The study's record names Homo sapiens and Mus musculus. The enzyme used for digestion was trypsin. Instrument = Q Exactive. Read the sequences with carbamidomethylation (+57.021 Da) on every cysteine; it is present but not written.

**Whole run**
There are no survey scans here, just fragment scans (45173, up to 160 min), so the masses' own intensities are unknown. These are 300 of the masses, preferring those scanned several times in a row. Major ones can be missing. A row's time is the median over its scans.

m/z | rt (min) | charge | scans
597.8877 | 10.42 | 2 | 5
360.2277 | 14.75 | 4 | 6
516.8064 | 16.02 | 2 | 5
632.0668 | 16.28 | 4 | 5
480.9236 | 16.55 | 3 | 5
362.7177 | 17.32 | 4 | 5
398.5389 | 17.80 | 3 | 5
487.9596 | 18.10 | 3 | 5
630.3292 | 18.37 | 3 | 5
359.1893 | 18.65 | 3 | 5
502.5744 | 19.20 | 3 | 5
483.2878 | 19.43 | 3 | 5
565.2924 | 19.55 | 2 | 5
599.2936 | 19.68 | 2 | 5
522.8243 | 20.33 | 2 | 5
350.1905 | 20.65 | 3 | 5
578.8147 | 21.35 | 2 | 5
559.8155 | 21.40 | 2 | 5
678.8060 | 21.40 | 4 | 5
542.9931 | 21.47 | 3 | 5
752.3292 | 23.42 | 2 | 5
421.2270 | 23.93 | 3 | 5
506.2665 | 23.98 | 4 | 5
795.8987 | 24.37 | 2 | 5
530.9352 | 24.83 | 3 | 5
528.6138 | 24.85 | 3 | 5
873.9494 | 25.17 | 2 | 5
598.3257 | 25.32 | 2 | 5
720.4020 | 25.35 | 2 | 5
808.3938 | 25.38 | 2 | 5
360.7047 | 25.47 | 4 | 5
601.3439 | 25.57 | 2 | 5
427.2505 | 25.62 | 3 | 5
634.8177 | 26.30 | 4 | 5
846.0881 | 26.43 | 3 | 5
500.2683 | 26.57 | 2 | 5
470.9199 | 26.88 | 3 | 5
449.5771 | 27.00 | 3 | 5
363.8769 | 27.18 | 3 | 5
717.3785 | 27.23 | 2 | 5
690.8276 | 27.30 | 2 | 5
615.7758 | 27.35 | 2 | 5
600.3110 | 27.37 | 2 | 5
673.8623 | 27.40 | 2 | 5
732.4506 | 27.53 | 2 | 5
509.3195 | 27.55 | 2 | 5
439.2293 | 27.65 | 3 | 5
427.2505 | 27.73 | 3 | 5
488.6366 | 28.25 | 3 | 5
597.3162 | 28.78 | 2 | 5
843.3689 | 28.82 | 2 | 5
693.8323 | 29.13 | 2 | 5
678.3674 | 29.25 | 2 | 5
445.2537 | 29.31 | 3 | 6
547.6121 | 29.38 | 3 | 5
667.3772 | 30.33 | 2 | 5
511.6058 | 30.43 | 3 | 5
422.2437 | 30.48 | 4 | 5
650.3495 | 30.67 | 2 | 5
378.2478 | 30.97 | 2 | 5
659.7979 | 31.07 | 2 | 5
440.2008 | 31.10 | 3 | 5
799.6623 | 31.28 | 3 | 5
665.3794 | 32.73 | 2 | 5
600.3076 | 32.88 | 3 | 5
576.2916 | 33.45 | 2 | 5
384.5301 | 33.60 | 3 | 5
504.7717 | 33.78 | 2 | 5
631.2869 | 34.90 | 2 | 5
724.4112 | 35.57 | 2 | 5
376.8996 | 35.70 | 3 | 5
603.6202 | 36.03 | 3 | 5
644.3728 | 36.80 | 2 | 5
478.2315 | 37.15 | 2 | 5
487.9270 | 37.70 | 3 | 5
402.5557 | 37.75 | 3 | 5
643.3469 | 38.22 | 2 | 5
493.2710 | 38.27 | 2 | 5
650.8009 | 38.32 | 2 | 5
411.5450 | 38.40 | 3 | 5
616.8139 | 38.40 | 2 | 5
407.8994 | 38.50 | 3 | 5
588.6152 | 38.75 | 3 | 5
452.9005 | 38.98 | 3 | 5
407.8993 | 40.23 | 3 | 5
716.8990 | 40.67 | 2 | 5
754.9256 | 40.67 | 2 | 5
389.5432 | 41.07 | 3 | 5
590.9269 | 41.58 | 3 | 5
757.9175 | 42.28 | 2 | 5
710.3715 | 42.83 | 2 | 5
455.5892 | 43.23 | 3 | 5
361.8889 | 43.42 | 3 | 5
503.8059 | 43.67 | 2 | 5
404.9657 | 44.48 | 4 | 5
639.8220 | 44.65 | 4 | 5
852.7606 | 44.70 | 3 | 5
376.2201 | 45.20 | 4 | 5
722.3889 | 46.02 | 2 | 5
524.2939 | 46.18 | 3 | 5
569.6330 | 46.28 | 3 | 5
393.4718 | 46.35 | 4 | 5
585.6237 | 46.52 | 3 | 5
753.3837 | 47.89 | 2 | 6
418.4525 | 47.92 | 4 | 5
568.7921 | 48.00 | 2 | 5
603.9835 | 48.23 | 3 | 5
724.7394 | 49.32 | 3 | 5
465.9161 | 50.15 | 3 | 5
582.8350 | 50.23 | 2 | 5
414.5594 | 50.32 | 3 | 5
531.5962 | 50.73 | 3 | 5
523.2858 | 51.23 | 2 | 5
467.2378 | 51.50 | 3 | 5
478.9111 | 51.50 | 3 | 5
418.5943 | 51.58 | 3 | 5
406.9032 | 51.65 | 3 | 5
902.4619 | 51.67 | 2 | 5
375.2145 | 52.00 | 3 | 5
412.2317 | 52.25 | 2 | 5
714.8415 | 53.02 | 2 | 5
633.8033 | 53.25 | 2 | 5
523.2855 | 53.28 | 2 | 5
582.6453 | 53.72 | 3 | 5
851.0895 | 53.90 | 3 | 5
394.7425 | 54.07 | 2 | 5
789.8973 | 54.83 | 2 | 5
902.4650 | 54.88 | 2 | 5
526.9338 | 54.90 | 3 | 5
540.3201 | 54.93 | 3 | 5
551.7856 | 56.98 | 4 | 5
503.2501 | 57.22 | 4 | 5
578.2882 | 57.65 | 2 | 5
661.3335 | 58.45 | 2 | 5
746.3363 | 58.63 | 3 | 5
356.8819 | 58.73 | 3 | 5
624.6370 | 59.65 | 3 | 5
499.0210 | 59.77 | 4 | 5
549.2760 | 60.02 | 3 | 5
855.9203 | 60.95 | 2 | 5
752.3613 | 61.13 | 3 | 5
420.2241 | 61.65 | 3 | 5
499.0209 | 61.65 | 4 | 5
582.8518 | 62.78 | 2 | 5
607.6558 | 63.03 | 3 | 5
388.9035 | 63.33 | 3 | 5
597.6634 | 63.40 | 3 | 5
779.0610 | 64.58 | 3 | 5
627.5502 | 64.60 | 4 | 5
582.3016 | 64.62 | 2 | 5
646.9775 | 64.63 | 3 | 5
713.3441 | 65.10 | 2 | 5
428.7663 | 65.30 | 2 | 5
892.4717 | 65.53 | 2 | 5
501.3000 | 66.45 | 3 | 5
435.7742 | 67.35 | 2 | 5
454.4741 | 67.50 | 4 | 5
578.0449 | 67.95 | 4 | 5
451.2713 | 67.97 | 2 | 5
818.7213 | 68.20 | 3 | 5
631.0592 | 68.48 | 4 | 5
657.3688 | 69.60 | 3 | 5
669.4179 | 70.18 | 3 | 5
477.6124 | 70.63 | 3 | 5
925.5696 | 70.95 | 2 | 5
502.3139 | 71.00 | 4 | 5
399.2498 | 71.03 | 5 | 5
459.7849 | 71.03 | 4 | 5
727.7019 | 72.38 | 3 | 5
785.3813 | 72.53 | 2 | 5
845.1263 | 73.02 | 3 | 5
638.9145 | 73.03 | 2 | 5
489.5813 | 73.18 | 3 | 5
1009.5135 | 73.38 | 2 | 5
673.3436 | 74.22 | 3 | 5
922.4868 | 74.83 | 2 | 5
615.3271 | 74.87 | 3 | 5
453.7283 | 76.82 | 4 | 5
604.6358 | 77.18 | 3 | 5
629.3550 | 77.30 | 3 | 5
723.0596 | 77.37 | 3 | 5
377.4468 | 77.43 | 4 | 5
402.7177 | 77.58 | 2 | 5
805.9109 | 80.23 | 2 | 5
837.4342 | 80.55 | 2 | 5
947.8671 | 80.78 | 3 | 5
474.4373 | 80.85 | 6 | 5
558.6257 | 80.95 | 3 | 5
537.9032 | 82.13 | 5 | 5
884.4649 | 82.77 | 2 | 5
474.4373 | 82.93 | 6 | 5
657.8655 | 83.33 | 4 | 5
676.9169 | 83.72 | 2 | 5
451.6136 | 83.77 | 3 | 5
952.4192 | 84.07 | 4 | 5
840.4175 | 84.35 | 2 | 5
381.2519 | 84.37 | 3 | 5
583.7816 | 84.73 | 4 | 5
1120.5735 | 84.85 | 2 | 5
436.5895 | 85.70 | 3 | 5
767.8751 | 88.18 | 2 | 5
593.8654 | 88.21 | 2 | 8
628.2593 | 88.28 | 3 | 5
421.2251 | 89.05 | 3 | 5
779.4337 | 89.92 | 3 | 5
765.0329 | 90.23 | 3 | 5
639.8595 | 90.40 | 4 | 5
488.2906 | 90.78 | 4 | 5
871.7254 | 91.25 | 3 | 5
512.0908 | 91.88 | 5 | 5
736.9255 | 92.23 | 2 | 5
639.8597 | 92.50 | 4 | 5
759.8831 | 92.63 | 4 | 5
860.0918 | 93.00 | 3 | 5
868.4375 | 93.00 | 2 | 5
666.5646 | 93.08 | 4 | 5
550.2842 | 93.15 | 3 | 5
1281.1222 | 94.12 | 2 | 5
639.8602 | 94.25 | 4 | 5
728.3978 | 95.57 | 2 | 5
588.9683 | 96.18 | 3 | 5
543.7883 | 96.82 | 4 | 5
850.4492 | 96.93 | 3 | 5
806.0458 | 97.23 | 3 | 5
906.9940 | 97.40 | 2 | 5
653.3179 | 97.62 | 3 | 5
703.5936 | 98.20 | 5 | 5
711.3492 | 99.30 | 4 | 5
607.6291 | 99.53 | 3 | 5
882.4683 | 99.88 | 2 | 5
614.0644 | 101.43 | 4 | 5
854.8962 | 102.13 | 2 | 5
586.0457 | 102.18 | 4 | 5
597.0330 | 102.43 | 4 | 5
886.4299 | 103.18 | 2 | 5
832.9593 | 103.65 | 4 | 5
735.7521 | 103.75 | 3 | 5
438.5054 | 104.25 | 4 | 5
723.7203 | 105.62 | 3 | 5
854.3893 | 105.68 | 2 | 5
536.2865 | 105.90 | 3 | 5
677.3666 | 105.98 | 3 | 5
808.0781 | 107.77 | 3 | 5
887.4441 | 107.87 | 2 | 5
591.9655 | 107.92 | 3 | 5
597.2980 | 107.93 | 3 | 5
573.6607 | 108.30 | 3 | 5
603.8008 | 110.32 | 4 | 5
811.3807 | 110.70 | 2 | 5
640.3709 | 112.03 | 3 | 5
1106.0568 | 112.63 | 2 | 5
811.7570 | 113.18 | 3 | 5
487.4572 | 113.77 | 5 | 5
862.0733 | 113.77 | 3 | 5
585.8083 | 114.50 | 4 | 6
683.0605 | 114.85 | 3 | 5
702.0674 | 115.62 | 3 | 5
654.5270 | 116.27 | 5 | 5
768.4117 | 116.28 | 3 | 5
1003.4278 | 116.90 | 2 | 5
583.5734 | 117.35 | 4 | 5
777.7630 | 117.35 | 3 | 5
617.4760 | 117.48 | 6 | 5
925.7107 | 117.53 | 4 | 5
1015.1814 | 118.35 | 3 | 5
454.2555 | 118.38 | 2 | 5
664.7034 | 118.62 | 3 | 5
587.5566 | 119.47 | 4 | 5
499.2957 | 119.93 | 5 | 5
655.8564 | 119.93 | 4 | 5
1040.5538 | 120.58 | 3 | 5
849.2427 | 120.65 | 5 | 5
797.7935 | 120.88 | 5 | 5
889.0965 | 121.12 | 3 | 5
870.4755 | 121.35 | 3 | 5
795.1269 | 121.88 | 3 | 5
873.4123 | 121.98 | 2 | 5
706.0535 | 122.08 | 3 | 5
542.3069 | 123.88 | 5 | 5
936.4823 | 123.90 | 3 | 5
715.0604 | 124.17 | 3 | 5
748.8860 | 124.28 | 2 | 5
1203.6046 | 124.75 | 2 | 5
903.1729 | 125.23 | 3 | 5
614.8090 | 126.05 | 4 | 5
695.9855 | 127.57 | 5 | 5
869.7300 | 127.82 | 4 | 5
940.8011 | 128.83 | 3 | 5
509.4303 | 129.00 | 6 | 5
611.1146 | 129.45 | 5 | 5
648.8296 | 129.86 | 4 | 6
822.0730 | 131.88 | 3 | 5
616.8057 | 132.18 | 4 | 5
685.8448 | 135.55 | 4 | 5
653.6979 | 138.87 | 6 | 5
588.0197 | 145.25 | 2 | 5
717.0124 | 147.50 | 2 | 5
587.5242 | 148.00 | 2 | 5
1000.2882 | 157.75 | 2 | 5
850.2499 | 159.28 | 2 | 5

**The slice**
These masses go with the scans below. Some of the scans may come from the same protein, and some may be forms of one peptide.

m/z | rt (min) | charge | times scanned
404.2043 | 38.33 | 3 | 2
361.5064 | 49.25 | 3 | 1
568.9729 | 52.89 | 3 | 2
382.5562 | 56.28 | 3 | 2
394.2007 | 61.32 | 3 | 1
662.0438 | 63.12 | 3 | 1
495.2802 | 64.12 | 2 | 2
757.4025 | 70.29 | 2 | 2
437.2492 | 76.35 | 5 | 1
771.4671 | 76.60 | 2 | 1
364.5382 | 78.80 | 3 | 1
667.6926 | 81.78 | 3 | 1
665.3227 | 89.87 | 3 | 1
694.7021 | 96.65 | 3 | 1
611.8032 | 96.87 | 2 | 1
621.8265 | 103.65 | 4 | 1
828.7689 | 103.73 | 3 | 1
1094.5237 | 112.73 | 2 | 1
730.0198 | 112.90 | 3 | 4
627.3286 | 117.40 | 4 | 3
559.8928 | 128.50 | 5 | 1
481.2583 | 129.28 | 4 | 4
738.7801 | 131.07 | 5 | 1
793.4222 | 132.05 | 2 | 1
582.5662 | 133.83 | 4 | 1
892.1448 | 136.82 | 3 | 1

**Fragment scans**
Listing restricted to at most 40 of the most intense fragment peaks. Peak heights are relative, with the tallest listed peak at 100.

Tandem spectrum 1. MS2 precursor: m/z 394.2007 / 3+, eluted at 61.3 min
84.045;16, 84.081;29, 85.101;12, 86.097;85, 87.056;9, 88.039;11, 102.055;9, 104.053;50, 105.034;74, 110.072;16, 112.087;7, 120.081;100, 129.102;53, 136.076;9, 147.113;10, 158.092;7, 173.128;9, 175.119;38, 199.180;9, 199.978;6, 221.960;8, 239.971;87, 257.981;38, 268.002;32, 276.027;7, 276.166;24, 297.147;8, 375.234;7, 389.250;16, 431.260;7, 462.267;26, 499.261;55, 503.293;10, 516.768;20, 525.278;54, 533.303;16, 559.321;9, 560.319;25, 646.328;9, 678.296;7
Shortlist:
#1 MGREFGNLTR, confident, 99%
Annotation: 175.12 (y1); 276.17 (y2); 389.25 (y3); 503.29 (y4); 560.32 (y5); 525.28 (y9^2); 678.30 (b6); 158.09 (y1-NH3); 516.77 (y9-NH3^2); 84.05 (immonium E-H2O); 86.10 (immonium L/I); 87.06 (immonium N); 102.06 (immonium E); 104.05 (immonium M); 112.09 (immonium R-NH3); 120.08 (immonium F)
Likely also present: RLNDFASTVR/3 at m/z 393.55, with 375.23 (y3); 462.27 (y4); 499.26 (b4); 533.30 (y5); 646.33 (b5)

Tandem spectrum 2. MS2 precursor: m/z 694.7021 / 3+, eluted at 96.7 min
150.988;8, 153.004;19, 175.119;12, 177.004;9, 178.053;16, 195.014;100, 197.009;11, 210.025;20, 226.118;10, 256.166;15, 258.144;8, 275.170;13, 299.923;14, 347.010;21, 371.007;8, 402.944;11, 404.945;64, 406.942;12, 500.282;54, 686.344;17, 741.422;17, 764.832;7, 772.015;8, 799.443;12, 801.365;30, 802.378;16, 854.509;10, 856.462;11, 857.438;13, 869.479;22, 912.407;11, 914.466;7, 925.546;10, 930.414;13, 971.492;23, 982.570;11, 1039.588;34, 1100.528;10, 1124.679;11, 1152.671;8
Shortlist:
#1 AALLSRELAGGLEDGEPQQK, confident, 99%
Annotation: 275.17 (y2); 500.28 (y4); 686.34 (y6); 801.37 (y7); 930.41 (y8); 1100.53 (y10); 256.17 (b3); 741.42 (b7); 854.51 (b8); 925.55 (b9); 982.57 (b10); 1039.59 (b11); 1152.67 (b12); 258.14 (y2-NH3); 912.41 (y8-H2O); 1124.68 (a12)

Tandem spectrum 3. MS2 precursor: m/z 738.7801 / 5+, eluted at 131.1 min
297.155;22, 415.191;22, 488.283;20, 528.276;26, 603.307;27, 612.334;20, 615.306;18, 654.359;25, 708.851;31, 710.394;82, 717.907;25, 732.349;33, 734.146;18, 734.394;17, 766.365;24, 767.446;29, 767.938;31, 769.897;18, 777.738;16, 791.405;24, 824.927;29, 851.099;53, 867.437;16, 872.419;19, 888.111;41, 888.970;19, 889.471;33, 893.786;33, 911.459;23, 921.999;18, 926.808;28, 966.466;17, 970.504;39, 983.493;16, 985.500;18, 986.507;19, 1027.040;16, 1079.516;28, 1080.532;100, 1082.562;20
Shortlist:
#1 ATNQISPAQVQGYFMLYKNDPVGAIHNAESLRR isolated at M+1, fairly confident, 90%
Annotation: 612.33 (y11^2); 710.39 (y13^2); 824.93 (y15^2); 888.97 (y16^2); 970.50 (y17^2); 1027.04 (y18^2); 777.74 (y20^3); 851.10 (y22^3); 893.79 (y23^3); 926.81 (y24^3); 415.19 (b4); 528.28 (b5); 615.31 (b6); 911.46 (b9); 766.37 (b8-NH3); 297.16 (internal PAQ); 889.47 (y16^2 13C)

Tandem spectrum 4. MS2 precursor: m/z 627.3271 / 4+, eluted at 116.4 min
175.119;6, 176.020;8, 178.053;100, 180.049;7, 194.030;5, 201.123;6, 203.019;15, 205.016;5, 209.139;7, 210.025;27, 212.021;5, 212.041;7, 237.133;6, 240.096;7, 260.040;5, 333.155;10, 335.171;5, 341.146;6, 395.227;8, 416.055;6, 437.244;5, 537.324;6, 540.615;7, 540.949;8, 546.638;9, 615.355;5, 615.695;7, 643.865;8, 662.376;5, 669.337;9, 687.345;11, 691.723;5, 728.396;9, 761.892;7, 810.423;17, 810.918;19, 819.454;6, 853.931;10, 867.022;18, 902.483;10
Shortlist:
#1 HVISYSLSPFEQRAYPHVFTK, fairly confident, 90%
Annotation: 395.23 (y3); 728.40 (y6); 761.89 (y12^2); 810.42 (y13^2); 540.62 (y13^3); 853.93 (y14^2); 237.13 (b2); 437.24 (b4); 687.35 (b6); 669.34 (b6-H2O); 335.17 (b6-H2O^2); 209.14 (a2); 540.95 (y13^3 13C); 810.92 (y13^2 13C)

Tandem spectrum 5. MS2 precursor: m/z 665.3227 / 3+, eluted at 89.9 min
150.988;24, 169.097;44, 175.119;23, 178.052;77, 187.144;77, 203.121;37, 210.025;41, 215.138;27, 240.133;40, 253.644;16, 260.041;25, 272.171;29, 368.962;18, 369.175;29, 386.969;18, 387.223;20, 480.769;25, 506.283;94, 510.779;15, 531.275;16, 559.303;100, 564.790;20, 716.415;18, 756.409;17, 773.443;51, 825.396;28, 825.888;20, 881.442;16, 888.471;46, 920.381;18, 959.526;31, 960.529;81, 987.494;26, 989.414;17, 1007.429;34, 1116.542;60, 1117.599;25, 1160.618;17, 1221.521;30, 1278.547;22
Shortlist:
#1 DMPRSEFGSVDGPLPHPR, fairly confident, 90%
Annotation: 175.12 (y1); 272.17 (y2); 506.28 (y4); 253.64 (y4^2); 716.42 (y6); 773.44 (y7); 387.22 (y7^2); 888.47 (y8); 920.38 (b8); 1007.43 (b9); 1221.52 (b11); 1278.55 (b12); 756.41 (y7-NH3); 989.41 (b9-H2O); 369.18 (internal VDGP)

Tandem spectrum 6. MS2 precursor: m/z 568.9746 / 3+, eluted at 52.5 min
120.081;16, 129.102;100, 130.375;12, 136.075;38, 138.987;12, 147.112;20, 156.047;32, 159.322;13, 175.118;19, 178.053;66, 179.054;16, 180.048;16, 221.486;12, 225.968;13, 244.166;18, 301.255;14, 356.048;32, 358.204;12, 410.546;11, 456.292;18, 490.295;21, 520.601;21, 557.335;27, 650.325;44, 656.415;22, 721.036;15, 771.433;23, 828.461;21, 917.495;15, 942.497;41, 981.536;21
Shortlist:
#1 SRVITVDGNICTGKGK, confident, 99%
Annotation: 147.11 (y1); 490.30 (y5); 650.33 (y6); 456.29 (b4); 557.34 (b5); 656.42 (b6); 771.43 (b7); 828.46 (b8); 942.50 (b9); 129.10 (y1-H2O)

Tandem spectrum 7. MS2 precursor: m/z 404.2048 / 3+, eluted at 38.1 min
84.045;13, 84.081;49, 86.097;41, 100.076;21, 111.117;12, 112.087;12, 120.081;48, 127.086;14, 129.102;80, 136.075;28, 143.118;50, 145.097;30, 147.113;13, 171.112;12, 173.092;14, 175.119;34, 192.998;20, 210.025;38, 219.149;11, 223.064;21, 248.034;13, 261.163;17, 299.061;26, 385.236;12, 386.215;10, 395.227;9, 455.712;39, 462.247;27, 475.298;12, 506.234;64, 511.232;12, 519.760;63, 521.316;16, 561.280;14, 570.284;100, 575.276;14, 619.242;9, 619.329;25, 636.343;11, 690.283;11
Shortlist:
#1 ATDRMDAFRK, confident, 99%
Annotation: 147.11 (y1); 521.32 (y4); 261.16 (y4^2); 636.34 (y5); 462.25 (y7^2); 519.76 (y8^2); 570.28 (y9^2); 173.09 (b2); 690.28 (b6); 129.10 (y1-H2O); 561.28 (y9-H2O^2); 145.10 (a2); 84.08 (immonium K-NH3); 112.09 (immonium R-NH3); 120.08 (immonium F)

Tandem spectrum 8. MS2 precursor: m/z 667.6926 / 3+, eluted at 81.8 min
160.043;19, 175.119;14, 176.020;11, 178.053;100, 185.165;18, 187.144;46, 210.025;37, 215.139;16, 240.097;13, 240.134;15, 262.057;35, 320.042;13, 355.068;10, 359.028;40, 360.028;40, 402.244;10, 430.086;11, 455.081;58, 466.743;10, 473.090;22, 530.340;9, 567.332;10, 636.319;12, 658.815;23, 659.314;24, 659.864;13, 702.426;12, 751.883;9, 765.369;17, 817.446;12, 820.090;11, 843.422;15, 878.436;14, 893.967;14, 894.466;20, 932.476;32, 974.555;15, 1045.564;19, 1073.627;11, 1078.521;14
Shortlist:
#1 TLEKNQEILDDTAKNLR, confident, 99%
Annotation: 175.12 (y1); 402.24 (y3); 530.34 (y4); 702.43 (y6); 817.45 (y7); 932.48 (y8); 466.74 (y8^2); 1045.56 (y9); 893.97 (y15^2); 215.14 (b2); 843.42 (b7); 187.14 (a2); 894.47 (y15^2 13C)

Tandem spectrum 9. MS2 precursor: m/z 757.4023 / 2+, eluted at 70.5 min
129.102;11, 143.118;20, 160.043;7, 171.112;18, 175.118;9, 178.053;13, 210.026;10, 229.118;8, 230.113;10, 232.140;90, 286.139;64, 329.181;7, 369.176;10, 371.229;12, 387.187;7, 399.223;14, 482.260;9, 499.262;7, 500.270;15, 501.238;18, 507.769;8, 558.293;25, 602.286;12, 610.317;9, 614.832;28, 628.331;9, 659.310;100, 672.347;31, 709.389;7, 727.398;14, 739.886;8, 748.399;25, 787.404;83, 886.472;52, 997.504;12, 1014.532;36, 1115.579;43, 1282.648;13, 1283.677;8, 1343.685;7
Shortlist:
#1 GIDLTQVKGTGPDGR, confident, 99%
Annotation: 175.12 (y1); 232.14 (y2); 501.24 (y5); 602.29 (y6); 659.31 (y7); 787.40 (y8); 886.47 (y9); 1014.53 (y10); 507.77 (y10^2); 1115.58 (y11); 558.29 (y11^2); 614.83 (y12^2); 1343.69 (y13); 672.35 (y13^2); 171.11 (b2); 286.14 (b3); 399.22 (b4); 500.27 (b5); 628.33 (b6); 727.40 (b7); 997.50 (y10-NH3); 482.26 (b5-H2O); 610.32 (b6-H2O); 709.39 (b7-H2O); 143.12 (a2); 371.23 (a4); 748.40 (prec-H2O^2); 229.12 (internal ID); 230.11 (internal TQ); 329.18 (internal TQV)

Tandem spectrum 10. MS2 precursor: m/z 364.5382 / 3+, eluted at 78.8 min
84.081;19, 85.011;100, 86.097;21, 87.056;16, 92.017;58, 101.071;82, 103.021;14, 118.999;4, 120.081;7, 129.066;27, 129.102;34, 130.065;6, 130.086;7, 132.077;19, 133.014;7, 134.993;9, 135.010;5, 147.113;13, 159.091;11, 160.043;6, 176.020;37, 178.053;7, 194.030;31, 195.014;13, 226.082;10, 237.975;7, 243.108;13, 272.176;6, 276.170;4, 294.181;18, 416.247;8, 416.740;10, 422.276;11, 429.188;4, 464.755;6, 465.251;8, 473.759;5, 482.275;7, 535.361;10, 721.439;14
Shortlist:
#1 GANQWIKFK, confident, 99%
Annotation: 147.11 (y1); 294.18 (y2); 422.28 (y3); 535.36 (y4); 721.44 (y5); 482.28 (y7^2); 129.07 (b2); 243.11 (b3); 129.10 (y1-H2O); 130.09 (y1-NH3); 276.17 (y2-H2O); 416.74 (y6-NH3^2); 473.76 (y7-NH3^2); 226.08 (b3-NH3); 101.07 (a2); 429.19 (internal NQW); 84.08 (immonium K-NH3); 86.10 (immonium L/I); 87.06 (immonium N); 120.08 (immonium F); 159.09 (immonium W)

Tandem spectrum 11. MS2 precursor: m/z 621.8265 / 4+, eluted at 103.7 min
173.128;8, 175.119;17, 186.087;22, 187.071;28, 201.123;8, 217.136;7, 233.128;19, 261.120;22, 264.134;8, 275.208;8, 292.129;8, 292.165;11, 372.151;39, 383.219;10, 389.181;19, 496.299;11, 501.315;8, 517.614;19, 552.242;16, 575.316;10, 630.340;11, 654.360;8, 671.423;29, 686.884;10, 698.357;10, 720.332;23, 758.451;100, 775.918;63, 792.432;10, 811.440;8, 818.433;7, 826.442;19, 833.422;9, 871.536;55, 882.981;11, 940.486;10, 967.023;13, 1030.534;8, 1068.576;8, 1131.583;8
Shortlist:
#1 PYQYPALTPEQKKELSDIAHR, confident, 99%
Annotation: 175.12 (y1); 383.22 (y3); 496.30 (y4); 698.36 (y6); 811.44 (y7); 940.49 (y8); 1068.58 (y9); 775.92 (y13^2); 517.61 (y13^3); 826.44 (y14^2); 882.98 (y15^2); 967.02 (y17^2); 261.12 (b2); 389.18 (b3); 552.24 (b4); 720.33 (b6); 833.42 (b7); 654.36 (y11-NH3^2); 372.15 (b3-NH3); 233.13 (a2); 173.13 (internal LS-CO); 201.12 (internal LS); 264.13 (internal YQ-CO); 292.13 (internal YQ)
Likely also present: DAGQISGLNVLR/2 at m/z 621.84, with 187.07 (b2); 501.32 (y4); 671.42 (y6); 758.45 (y7); 871.54 (y8)

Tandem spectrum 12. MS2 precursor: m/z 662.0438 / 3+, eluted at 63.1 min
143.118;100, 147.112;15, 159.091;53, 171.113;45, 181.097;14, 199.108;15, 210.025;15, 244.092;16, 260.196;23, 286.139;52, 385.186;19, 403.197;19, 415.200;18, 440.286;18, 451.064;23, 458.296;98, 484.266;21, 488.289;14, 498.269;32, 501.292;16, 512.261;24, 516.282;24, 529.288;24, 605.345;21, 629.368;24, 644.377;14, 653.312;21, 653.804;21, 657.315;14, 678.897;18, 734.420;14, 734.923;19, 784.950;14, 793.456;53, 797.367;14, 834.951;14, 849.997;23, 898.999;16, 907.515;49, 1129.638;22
Relative to scan 9, this peptide measures about 470.32 Da heavier. The peaks in common include that scan's b2 and b3. Shifted by that mass, divided by the ion's charge: that scan's y7 to 1129.64 (y11 here), y11^2 to 793.46 (y15^2 here), y12^2 to 850.00 (y16^2 here), y13^2 to 907.52 (y17^2 here).
Shortlist:
#1 GIDLTQVKGTGPDGRITKK, fairly confident, 90%
Annotation: 147.11 (y1); 1129.64 (y11); 629.37 (y12^2); 678.90 (y13^2); 793.46 (y15^2); 850.00 (y16^2); 907.52 (y17^2); 605.35 (y17^3); 171.11 (b2); 286.14 (b3); 734.42 (y14-NH3^2); 784.95 (y15-NH3^2); 899.00 (y17-NH3^2); 143.12 (a2); 734.92 (y14-NH3^2 13C)

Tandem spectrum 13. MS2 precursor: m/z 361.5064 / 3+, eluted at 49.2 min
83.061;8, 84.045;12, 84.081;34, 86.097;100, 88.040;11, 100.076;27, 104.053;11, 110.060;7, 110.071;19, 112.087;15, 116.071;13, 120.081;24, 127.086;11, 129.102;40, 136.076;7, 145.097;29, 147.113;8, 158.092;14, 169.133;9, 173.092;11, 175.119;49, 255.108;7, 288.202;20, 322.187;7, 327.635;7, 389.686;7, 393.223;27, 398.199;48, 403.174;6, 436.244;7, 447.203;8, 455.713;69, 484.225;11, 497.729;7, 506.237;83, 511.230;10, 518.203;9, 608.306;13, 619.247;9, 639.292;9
Compared with scan 7, the neutral mass is about 128.10 Da lighter. Recurring here: scan 7's b2. Shifted by that mass, divided by the ion's charge: scan 7's y4 to 393.22 (y3 here), y7^2 to 398.20 (y6^2 here), y8^2 to 455.71 (y7^2 here), y9^2 to 506.24 (y8^2 here).
Shortlist:
#1 ATDRMDAFR, confident, 99%
Annotation: 175.12 (y1); 322.19 (y2); 393.22 (y3); 639.29 (y5); 398.20 (y6^2); 455.71 (y7^2); 506.24 (y8^2); 173.09 (b2); 158.09 (y1-NH3); 389.69 (y6-NH3^2); 447.20 (y7-NH3^2); 145.10 (a2); 403.17 (internal DRM); 518.20 (internal DRMD); 88.04 (immonium D); 104.05 (immonium M); 112.09 (immonium R-NH3); 120.08 (immonium F)

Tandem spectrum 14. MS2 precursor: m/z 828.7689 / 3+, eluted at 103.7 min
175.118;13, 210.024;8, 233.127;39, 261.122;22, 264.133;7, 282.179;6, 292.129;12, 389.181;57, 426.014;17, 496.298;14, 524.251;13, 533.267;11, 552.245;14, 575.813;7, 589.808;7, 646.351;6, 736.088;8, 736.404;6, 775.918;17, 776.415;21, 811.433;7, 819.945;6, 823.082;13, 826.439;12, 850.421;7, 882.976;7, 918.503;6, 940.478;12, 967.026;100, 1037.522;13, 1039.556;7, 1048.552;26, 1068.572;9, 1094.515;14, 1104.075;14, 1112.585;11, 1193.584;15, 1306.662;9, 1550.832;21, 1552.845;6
Same neutral mass as scan 11, at another charge and at about the same time. The peaks in common include that scan's y4, y7, y8, y9, y13^2, y14^2, y15^2 and y17^2.
Shortlist:
#1 PYQYPALTPEQKKELSDIAHR, confident, 99%
Annotation: 175.12 (y1); 496.30 (y4); 811.43 (y7); 940.48 (y8); 1068.57 (y9); 1550.83 (y13); 775.92 (y13^2); 826.44 (y14^2); 882.98 (y15^2); 918.50 (y16^2); 967.03 (y17^2); 1048.55 (y18^2); 1112.59 (y19^2); 261.12 (b2); 389.18 (b3); 552.25 (b4); 1039.56 (y18-H2O^2); 1104.08 (y19-NH3^2); 233.13 (a2); 524.25 (a4); 823.08 (prec-NH3^3); 264.13 (internal YQ-CO); 282.18 (internal PAL); 292.13 (internal YQ); 776.42 (y13^2 13C)

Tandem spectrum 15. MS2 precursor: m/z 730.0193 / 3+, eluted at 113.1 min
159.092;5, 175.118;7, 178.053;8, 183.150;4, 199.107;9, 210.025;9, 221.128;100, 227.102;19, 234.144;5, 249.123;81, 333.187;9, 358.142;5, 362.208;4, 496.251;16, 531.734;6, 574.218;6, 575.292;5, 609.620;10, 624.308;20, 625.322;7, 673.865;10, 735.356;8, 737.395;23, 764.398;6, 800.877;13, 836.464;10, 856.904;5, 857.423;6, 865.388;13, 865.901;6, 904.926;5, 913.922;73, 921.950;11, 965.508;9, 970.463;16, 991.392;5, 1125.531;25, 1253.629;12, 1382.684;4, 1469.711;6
Shortlist:
#1 TFLPEMSEKCEVLQYSAR, confident, 99%
Annotation: 175.12 (y1); 333.19 (y3); 496.25 (y4); 624.31 (y5); 737.40 (y6); 836.46 (y7); 965.51 (y8); 1125.53 (y9); 1253.63 (y10); 1382.68 (y11); 1469.71 (y12); 735.36 (y12^2); 800.88 (y13^2); 865.39 (y14^2); 913.92 (y15^2); 609.62 (y15^3); 970.46 (y16^2); 249.12 (b2); 362.21 (b3); 904.93 (y15-H2O^2); 221.13 (a2); 199.11 (internal PE-CO); 227.10 (internal PE); 358.14 (internal PEM); 574.22 (internal PEMSE)

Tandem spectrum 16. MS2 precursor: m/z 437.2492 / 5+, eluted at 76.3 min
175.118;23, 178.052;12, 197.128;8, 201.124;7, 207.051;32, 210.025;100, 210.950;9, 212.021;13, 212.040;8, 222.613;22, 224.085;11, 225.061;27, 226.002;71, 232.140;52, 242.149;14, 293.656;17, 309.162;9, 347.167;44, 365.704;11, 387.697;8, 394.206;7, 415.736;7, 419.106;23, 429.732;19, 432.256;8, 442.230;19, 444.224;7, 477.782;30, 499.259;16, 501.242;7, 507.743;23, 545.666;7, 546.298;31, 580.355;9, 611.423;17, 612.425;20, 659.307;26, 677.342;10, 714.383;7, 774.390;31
Against scan 9, the neutral mass is about 668.42 Da heavier. Recurring here: that scan's y1, y2, y5 and y7.
Shortlist:
#1 KLAVEKGIDLTQVKGTGPDGR, fairly confident, 90%
Annotation: 175.12 (y1); 232.14 (y2); 347.17 (y3); 444.22 (y4); 222.61 (y4^2); 501.24 (y5); 659.31 (y7); 394.21 (y8^2); 477.78 (b9^2); 499.26 (y10-NH3^2)

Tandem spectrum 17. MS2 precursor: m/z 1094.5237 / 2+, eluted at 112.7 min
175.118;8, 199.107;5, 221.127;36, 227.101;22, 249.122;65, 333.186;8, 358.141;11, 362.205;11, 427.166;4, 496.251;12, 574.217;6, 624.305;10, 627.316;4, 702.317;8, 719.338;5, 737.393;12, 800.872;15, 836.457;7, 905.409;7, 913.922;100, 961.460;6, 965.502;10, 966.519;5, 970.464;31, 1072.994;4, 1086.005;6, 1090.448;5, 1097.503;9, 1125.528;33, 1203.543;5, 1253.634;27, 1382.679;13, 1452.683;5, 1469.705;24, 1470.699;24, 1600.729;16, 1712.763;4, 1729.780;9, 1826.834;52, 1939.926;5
Same neutral mass as scan 15, at another charge and at about the same time. Recurring here: that scan's y8, y9, y10, y11, y12, y13^2, y15^2 and y16^2.
Shortlist:
#1 TFLPEMSEKCEVLQYSAR, confident, 99%
Annotation: 175.12 (y1); 333.19 (y3); 496.25 (y4); 624.31 (y5); 737.39 (y6); 836.46 (y7); 965.50 (y8); 1125.53 (y9); 1253.63 (y10); 627.32 (y10^2); 1382.68 (y11); 1469.71 (y12); 1600.73 (y13); 800.87 (y13^2); 1729.78 (y14); 1826.83 (y15); 913.92 (y15^2); 1939.93 (y16); 970.46 (y16^2); 249.12 (b2); 362.21 (b3); 719.34 (b6); 1452.68 (y12-NH3); 1712.76 (y14-NH3); 905.41 (y15-NH3^2); 961.46 (y16-H2O^2); 221.13 (a2); 1086.01 (prec-NH3^2); 199.11 (internal PE-CO); 227.10 (internal PE); 358.14 (internal PEM); 574.22 (internal PEMSE); 1470.70 (y12 13C)

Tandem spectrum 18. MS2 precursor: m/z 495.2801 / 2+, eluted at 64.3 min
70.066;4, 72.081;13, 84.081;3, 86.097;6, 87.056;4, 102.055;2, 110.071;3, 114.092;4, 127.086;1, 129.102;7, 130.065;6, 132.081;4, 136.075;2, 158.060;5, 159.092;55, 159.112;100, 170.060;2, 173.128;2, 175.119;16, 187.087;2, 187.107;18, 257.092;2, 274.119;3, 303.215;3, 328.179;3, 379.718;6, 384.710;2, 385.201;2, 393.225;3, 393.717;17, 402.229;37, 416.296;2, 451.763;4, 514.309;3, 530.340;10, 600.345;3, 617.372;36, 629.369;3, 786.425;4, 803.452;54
Shortlist:
#1 SVWSNLKR, confident, 99%
Annotation: 175.12 (y1); 303.22 (y2); 416.30 (y3); 530.34 (y4); 617.37 (y5); 803.45 (y6); 402.23 (y6^2); 451.76 (y7^2); 187.11 (b2); 600.35 (y5-NH3); 786.43 (y6-NH3); 393.23 (y6-H2O^2); 393.72 (y6-NH3^2); 159.11 (a2); 274.12 (internal WS); 72.08 (immonium V); 84.08 (immonium K-NH3); 86.10 (immonium L/I); 87.06 (immonium N); 159.09 (immonium W)

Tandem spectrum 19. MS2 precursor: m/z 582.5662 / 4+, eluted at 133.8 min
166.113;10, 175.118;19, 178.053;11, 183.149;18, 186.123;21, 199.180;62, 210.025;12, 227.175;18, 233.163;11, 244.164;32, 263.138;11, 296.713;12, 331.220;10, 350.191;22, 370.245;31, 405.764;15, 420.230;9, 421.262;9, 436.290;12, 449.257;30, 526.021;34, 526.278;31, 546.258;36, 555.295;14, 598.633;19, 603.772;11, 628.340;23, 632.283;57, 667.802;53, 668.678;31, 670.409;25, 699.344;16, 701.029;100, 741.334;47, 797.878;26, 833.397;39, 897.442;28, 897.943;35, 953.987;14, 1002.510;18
Shortlist:
#1 LIPPLKALFAGDIEEMEERR, confident, 99%
Annotation: 175.12 (y1); 331.22 (y2); 166.11 (y2^2); 546.26 (y8^2); 603.77 (y9^2); 632.28 (y10^2); 667.80 (y11^2); 741.33 (y12^2); 797.88 (y13^2); 833.40 (y14^2); 897.44 (y15^2); 598.63 (y15^3); 953.99 (y16^2); 1002.51 (y17^2); 668.68 (y17^3); 701.03 (y18^3); 526.02 (y18^4); 227.18 (b2); 199.18 (a2); 436.29 (internal PPLK); 897.94 (y15^2 13C)

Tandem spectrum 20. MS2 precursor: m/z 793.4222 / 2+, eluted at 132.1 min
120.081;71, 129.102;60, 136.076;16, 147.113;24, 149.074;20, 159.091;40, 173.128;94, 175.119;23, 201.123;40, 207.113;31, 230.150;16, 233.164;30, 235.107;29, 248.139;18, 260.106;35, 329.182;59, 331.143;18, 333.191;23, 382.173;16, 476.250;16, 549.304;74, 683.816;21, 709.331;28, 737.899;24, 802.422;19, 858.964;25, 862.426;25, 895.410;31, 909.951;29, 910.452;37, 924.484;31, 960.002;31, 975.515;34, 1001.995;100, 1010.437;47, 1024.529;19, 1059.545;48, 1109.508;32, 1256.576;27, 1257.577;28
Shortlist:
#1 SFFTKLTADELWK, leaning, 65%
Annotation: 147.11 (y1); 333.19 (y2); 862.43 (y7); 975.52 (y8); 235.11 (b2); 382.17 (b3); 129.10 (y1-H2O); 207.11 (a2); 120.08 (immonium F); 159.09 (immonium W)

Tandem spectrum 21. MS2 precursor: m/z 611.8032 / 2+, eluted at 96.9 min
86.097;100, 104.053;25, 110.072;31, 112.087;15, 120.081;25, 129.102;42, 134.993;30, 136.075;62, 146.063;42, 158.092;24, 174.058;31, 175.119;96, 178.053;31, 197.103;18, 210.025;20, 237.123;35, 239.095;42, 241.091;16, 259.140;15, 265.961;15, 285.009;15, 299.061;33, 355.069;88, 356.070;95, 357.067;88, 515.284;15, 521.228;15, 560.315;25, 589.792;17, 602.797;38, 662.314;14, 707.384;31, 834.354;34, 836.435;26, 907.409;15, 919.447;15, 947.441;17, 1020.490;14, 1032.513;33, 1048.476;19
Shortlist:
#1 (ac)-MGREFGNLTR, confident, 99%
Annotation: 175.12 (y1); 560.32 (y5); 707.38 (y6); 174.06 (b1); 834.35 (b7); 947.44 (b8); 158.09 (y1-NH3); 259.14 (y2-NH3); 1032.51 (y9-NH3); 146.06 (a1); 919.45 (a8); 602.80 (prec-H2O^2); 86.10 (immonium L/I); 104.05 (immonium M); 112.09 (immonium R-NH3); 120.08 (immonium F)

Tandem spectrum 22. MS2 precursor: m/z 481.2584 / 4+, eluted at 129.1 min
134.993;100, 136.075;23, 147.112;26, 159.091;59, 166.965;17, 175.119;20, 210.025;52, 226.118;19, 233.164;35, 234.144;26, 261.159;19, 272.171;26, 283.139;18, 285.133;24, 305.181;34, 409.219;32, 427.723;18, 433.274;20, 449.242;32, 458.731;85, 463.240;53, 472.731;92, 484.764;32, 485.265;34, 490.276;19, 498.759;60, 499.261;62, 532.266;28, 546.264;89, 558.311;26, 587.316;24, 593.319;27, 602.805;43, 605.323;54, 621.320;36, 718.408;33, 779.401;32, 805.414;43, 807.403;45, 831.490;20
Shortlist:
#1 LRYGMWHFLLGDKASK, confident, 99%
Annotation: 147.11 (y1); 234.14 (y2); 305.18 (y3); 433.27 (y4); 605.32 (y6); 718.41 (y7); 831.49 (y8); 558.31 (y10^2); 490.28 (b4); 621.32 (b5); 807.40 (b6); 472.73 (b7^2); 546.26 (b8^2); 602.81 (b9^2); 587.32 (y6-H2O); 593.32 (a5); 779.40 (a6); 233.16 (internal FL-CO); 261.16 (internal FL); 285.13 (internal HF); 136.08 (immonium Y); 159.09 (immonium W)

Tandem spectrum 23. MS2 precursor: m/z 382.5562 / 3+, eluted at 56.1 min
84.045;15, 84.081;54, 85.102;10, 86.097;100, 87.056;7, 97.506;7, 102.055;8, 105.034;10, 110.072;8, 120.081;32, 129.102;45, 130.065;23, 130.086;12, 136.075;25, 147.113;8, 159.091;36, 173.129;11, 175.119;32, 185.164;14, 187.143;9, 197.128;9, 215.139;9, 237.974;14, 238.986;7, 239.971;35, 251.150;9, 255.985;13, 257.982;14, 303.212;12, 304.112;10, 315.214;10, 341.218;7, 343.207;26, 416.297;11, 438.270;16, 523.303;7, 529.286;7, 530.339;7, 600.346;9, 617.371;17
Compared with scan 18, this peptide measures about 156.10 Da heavier. Recurring here: that scan's y1, y2, y3, y4 and y5. Moved by the same mass: that scan's b2 to 343.21 (b3 here).
Shortlist:
#1 RSVWSNLKR, confident, 99%
Annotation: 175.12 (y1); 303.21 (y2); 416.30 (y3); 530.34 (y4); 617.37 (y5); 343.21 (b3); 529.29 (b4); 600.35 (y5-NH3); 315.21 (a3); 84.08 (immonium K-NH3); 86.10 (immonium L/I); 87.06 (immonium N); 159.09 (immonium W)

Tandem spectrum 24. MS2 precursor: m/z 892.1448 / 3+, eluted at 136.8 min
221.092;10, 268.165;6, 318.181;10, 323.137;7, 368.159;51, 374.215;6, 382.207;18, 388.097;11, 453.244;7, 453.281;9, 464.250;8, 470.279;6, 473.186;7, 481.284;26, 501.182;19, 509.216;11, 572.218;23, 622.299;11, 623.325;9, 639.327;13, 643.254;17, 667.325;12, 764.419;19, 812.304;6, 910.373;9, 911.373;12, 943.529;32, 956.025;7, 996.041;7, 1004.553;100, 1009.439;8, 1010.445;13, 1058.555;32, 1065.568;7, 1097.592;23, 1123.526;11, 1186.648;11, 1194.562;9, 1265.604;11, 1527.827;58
Shortlist:
#1 YGFLWPGLNVPLMKN(deam)GAVQTIAQR, fairly confident, 90%
Annotation: 374.22 (y3); 943.53 (y9); 1058.56 (y10); 1186.65 (y11); 1527.83 (y14); 764.42 (y14^2); 956.03 (y18^2); 1004.55 (y19^2); 1097.59 (y20^2); 221.09 (b2); 368.16 (b3); 667.33 (b5); 996.04 (y19-NH3^2); 639.33 (a5); 268.17 (internal PGL); 318.18 (internal GFL); 382.21 (internal PGLN); 470.28 (internal PLMK)

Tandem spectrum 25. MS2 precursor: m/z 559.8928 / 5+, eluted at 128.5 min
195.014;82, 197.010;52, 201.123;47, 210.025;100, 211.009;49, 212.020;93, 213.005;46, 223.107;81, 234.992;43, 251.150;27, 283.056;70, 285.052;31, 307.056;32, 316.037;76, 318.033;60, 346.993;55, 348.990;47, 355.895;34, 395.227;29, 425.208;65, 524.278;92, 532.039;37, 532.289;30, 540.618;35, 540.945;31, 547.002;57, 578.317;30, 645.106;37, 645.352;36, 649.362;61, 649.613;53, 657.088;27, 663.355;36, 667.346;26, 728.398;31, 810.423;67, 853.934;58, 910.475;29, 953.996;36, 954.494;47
Shortlist:
#1 MRHVISYSLSPFEQRAYPHVFTK isolated at M+2, fairly confident, 90%
Annotation: 395.23 (y3); 728.40 (y6); 810.42 (y13^2); 540.62 (y13^3); 853.93 (y14^2); 910.48 (y15^2); 954.00 (y16^2); 425.21 (b3); 524.28 (b4); 954.49 (y16^2 13C)

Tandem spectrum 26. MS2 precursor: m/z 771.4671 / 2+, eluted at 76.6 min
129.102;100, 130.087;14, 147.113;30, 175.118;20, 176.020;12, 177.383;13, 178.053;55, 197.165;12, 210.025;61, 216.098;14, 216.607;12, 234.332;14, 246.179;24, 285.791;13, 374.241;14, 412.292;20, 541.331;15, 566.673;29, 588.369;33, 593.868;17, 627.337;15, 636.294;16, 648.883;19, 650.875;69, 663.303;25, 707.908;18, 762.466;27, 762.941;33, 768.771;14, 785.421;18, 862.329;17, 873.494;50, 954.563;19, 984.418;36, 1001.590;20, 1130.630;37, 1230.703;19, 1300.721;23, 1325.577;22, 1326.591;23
Shortlist:
#1 KLAVEKGIDLTQVK, confident, 99%
Annotation: 147.11 (y1); 246.18 (y2); 374.24 (y3); 588.37 (y5); 873.49 (y8); 1001.59 (y9); 1130.63 (y10); 1300.72 (y12); 650.88 (y12^2); 412.29 (b4); 541.33 (b5); 954.56 (b9); 648.88 (b12^2); 129.10 (y1-H2O); 130.09 (y1-NH3); 762.47 (prec-H2O^2); 762.94 (prec-NH3^2)

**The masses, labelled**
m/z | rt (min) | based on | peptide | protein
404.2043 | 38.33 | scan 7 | ATDRMDAFRK | MRPS5
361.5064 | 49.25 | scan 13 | ATDRMDAFR | MRPS5
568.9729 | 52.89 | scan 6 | SRVITVDGNICTGKGK | NDUFA10
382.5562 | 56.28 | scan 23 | RSVWSNLKR | MRPS5
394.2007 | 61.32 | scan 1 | MGREFGNLTR | UQCRQ
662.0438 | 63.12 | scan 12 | GIDLTQVKGTGPDGRITKK | DLAT
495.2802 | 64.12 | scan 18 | SVWSNLKR | MRPS5
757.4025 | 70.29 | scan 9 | GIDLTQVKGTGPDGR | DLAT
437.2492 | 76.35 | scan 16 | KLAVEKGIDLTQVKGTGPDGR | DLAT
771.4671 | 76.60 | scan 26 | KLAVEKGIDLTQVK | DLAT
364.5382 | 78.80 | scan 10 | GANQWIKFK | PDHA1
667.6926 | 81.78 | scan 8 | TLEKNQEILDDTAKNLR | MIA3
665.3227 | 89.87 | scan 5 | DMPRSEFGSVDGPLPHPR | MIA3
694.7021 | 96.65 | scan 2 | AALLSRELAGGLEDGEPQQK | ELAC2
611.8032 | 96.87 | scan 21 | (ac)-MGREFGNLTR | UQCRQ
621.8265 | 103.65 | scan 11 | PYQYPALTPEQKKELSDIAHR | ALDOA
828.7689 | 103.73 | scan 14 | PYQYPALTPEQKKELSDIAHR | ALDOA
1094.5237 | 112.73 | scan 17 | TFLPEMSEKCEVLQYSAR | NDUFA10
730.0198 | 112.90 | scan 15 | TFLPEMSEKCEVLQYSAR | NDUFA10
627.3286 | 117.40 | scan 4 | HVISYSLSPFEQRAYPHVFTK | UQCRQ
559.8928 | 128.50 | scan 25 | MRHVISYSLSPFEQRAYPHVFTK isolated at M+2 | UQCRQ
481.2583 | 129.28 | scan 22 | LRYGMWHFLLGDKASK | NDUFA10
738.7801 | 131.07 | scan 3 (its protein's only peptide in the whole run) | ATNQISPAQVQGYFMLYKNDPVGAIHNAESLRR isolated at M+1 | BCS1L (rests on one peptide)
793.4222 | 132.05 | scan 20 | SFFTKLTADELWK (uncertain) | MRPS5, if the peptide is right
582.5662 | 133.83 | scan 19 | LIPPLKALFAGDIEEMEERR | ELAC2
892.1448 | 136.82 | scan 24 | YGFLWPGLNVPLMKN(deam)GAVQTIAQR | MRPS5

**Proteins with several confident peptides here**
- Scans 1, 4, 21 and 25: 3 peptides of Cytochrome b-c1 complex subunit 8 (UQCRQ, O14949). These scans cover residues 1-33 of its 82 residues.
- Scans 2 and 19: 2 peptides of Zinc phosphodiesterase ELAC protein 2 (ELAC2, Q9BQ52). These scans cover residues 763-782 and 792-811 of its 826 residues.
- Scans 5 and 8: 2 peptides of Transport and Golgi organization protein 1 homolog (MIA3, Q5JRA6). These scans cover residues 1271-1287 and 1698-1715 of its 1907 residues.
- Scans 6, 15, 17 and 22: 3 peptides of NADH dehydrogenase [ubiquinone] 1 alpha subcomplex subunit 10, mitochondrial (NDUFA10, O95299). These scans cover residues 36-51, 57-72 and 244-261 of its 355 residues.
- Scans 7, 13, 18, 23 and 24: 5 peptides of Small ribosomal subunit protein uS5m (MRPS5, P82675). These scans cover residues 137-160, 261-270 and 419-427 of its 430 residues. Scan 20 may belong here too.
- Scans 9, 12, 16 and 26: 4 peptides of Dihydrolipoyllysine-residue acetyltransferase component of pyruvate dehydrogenase complex, mitochondrial (DLAT, P10515). These scans cover residues 363-387 of its 647 residues.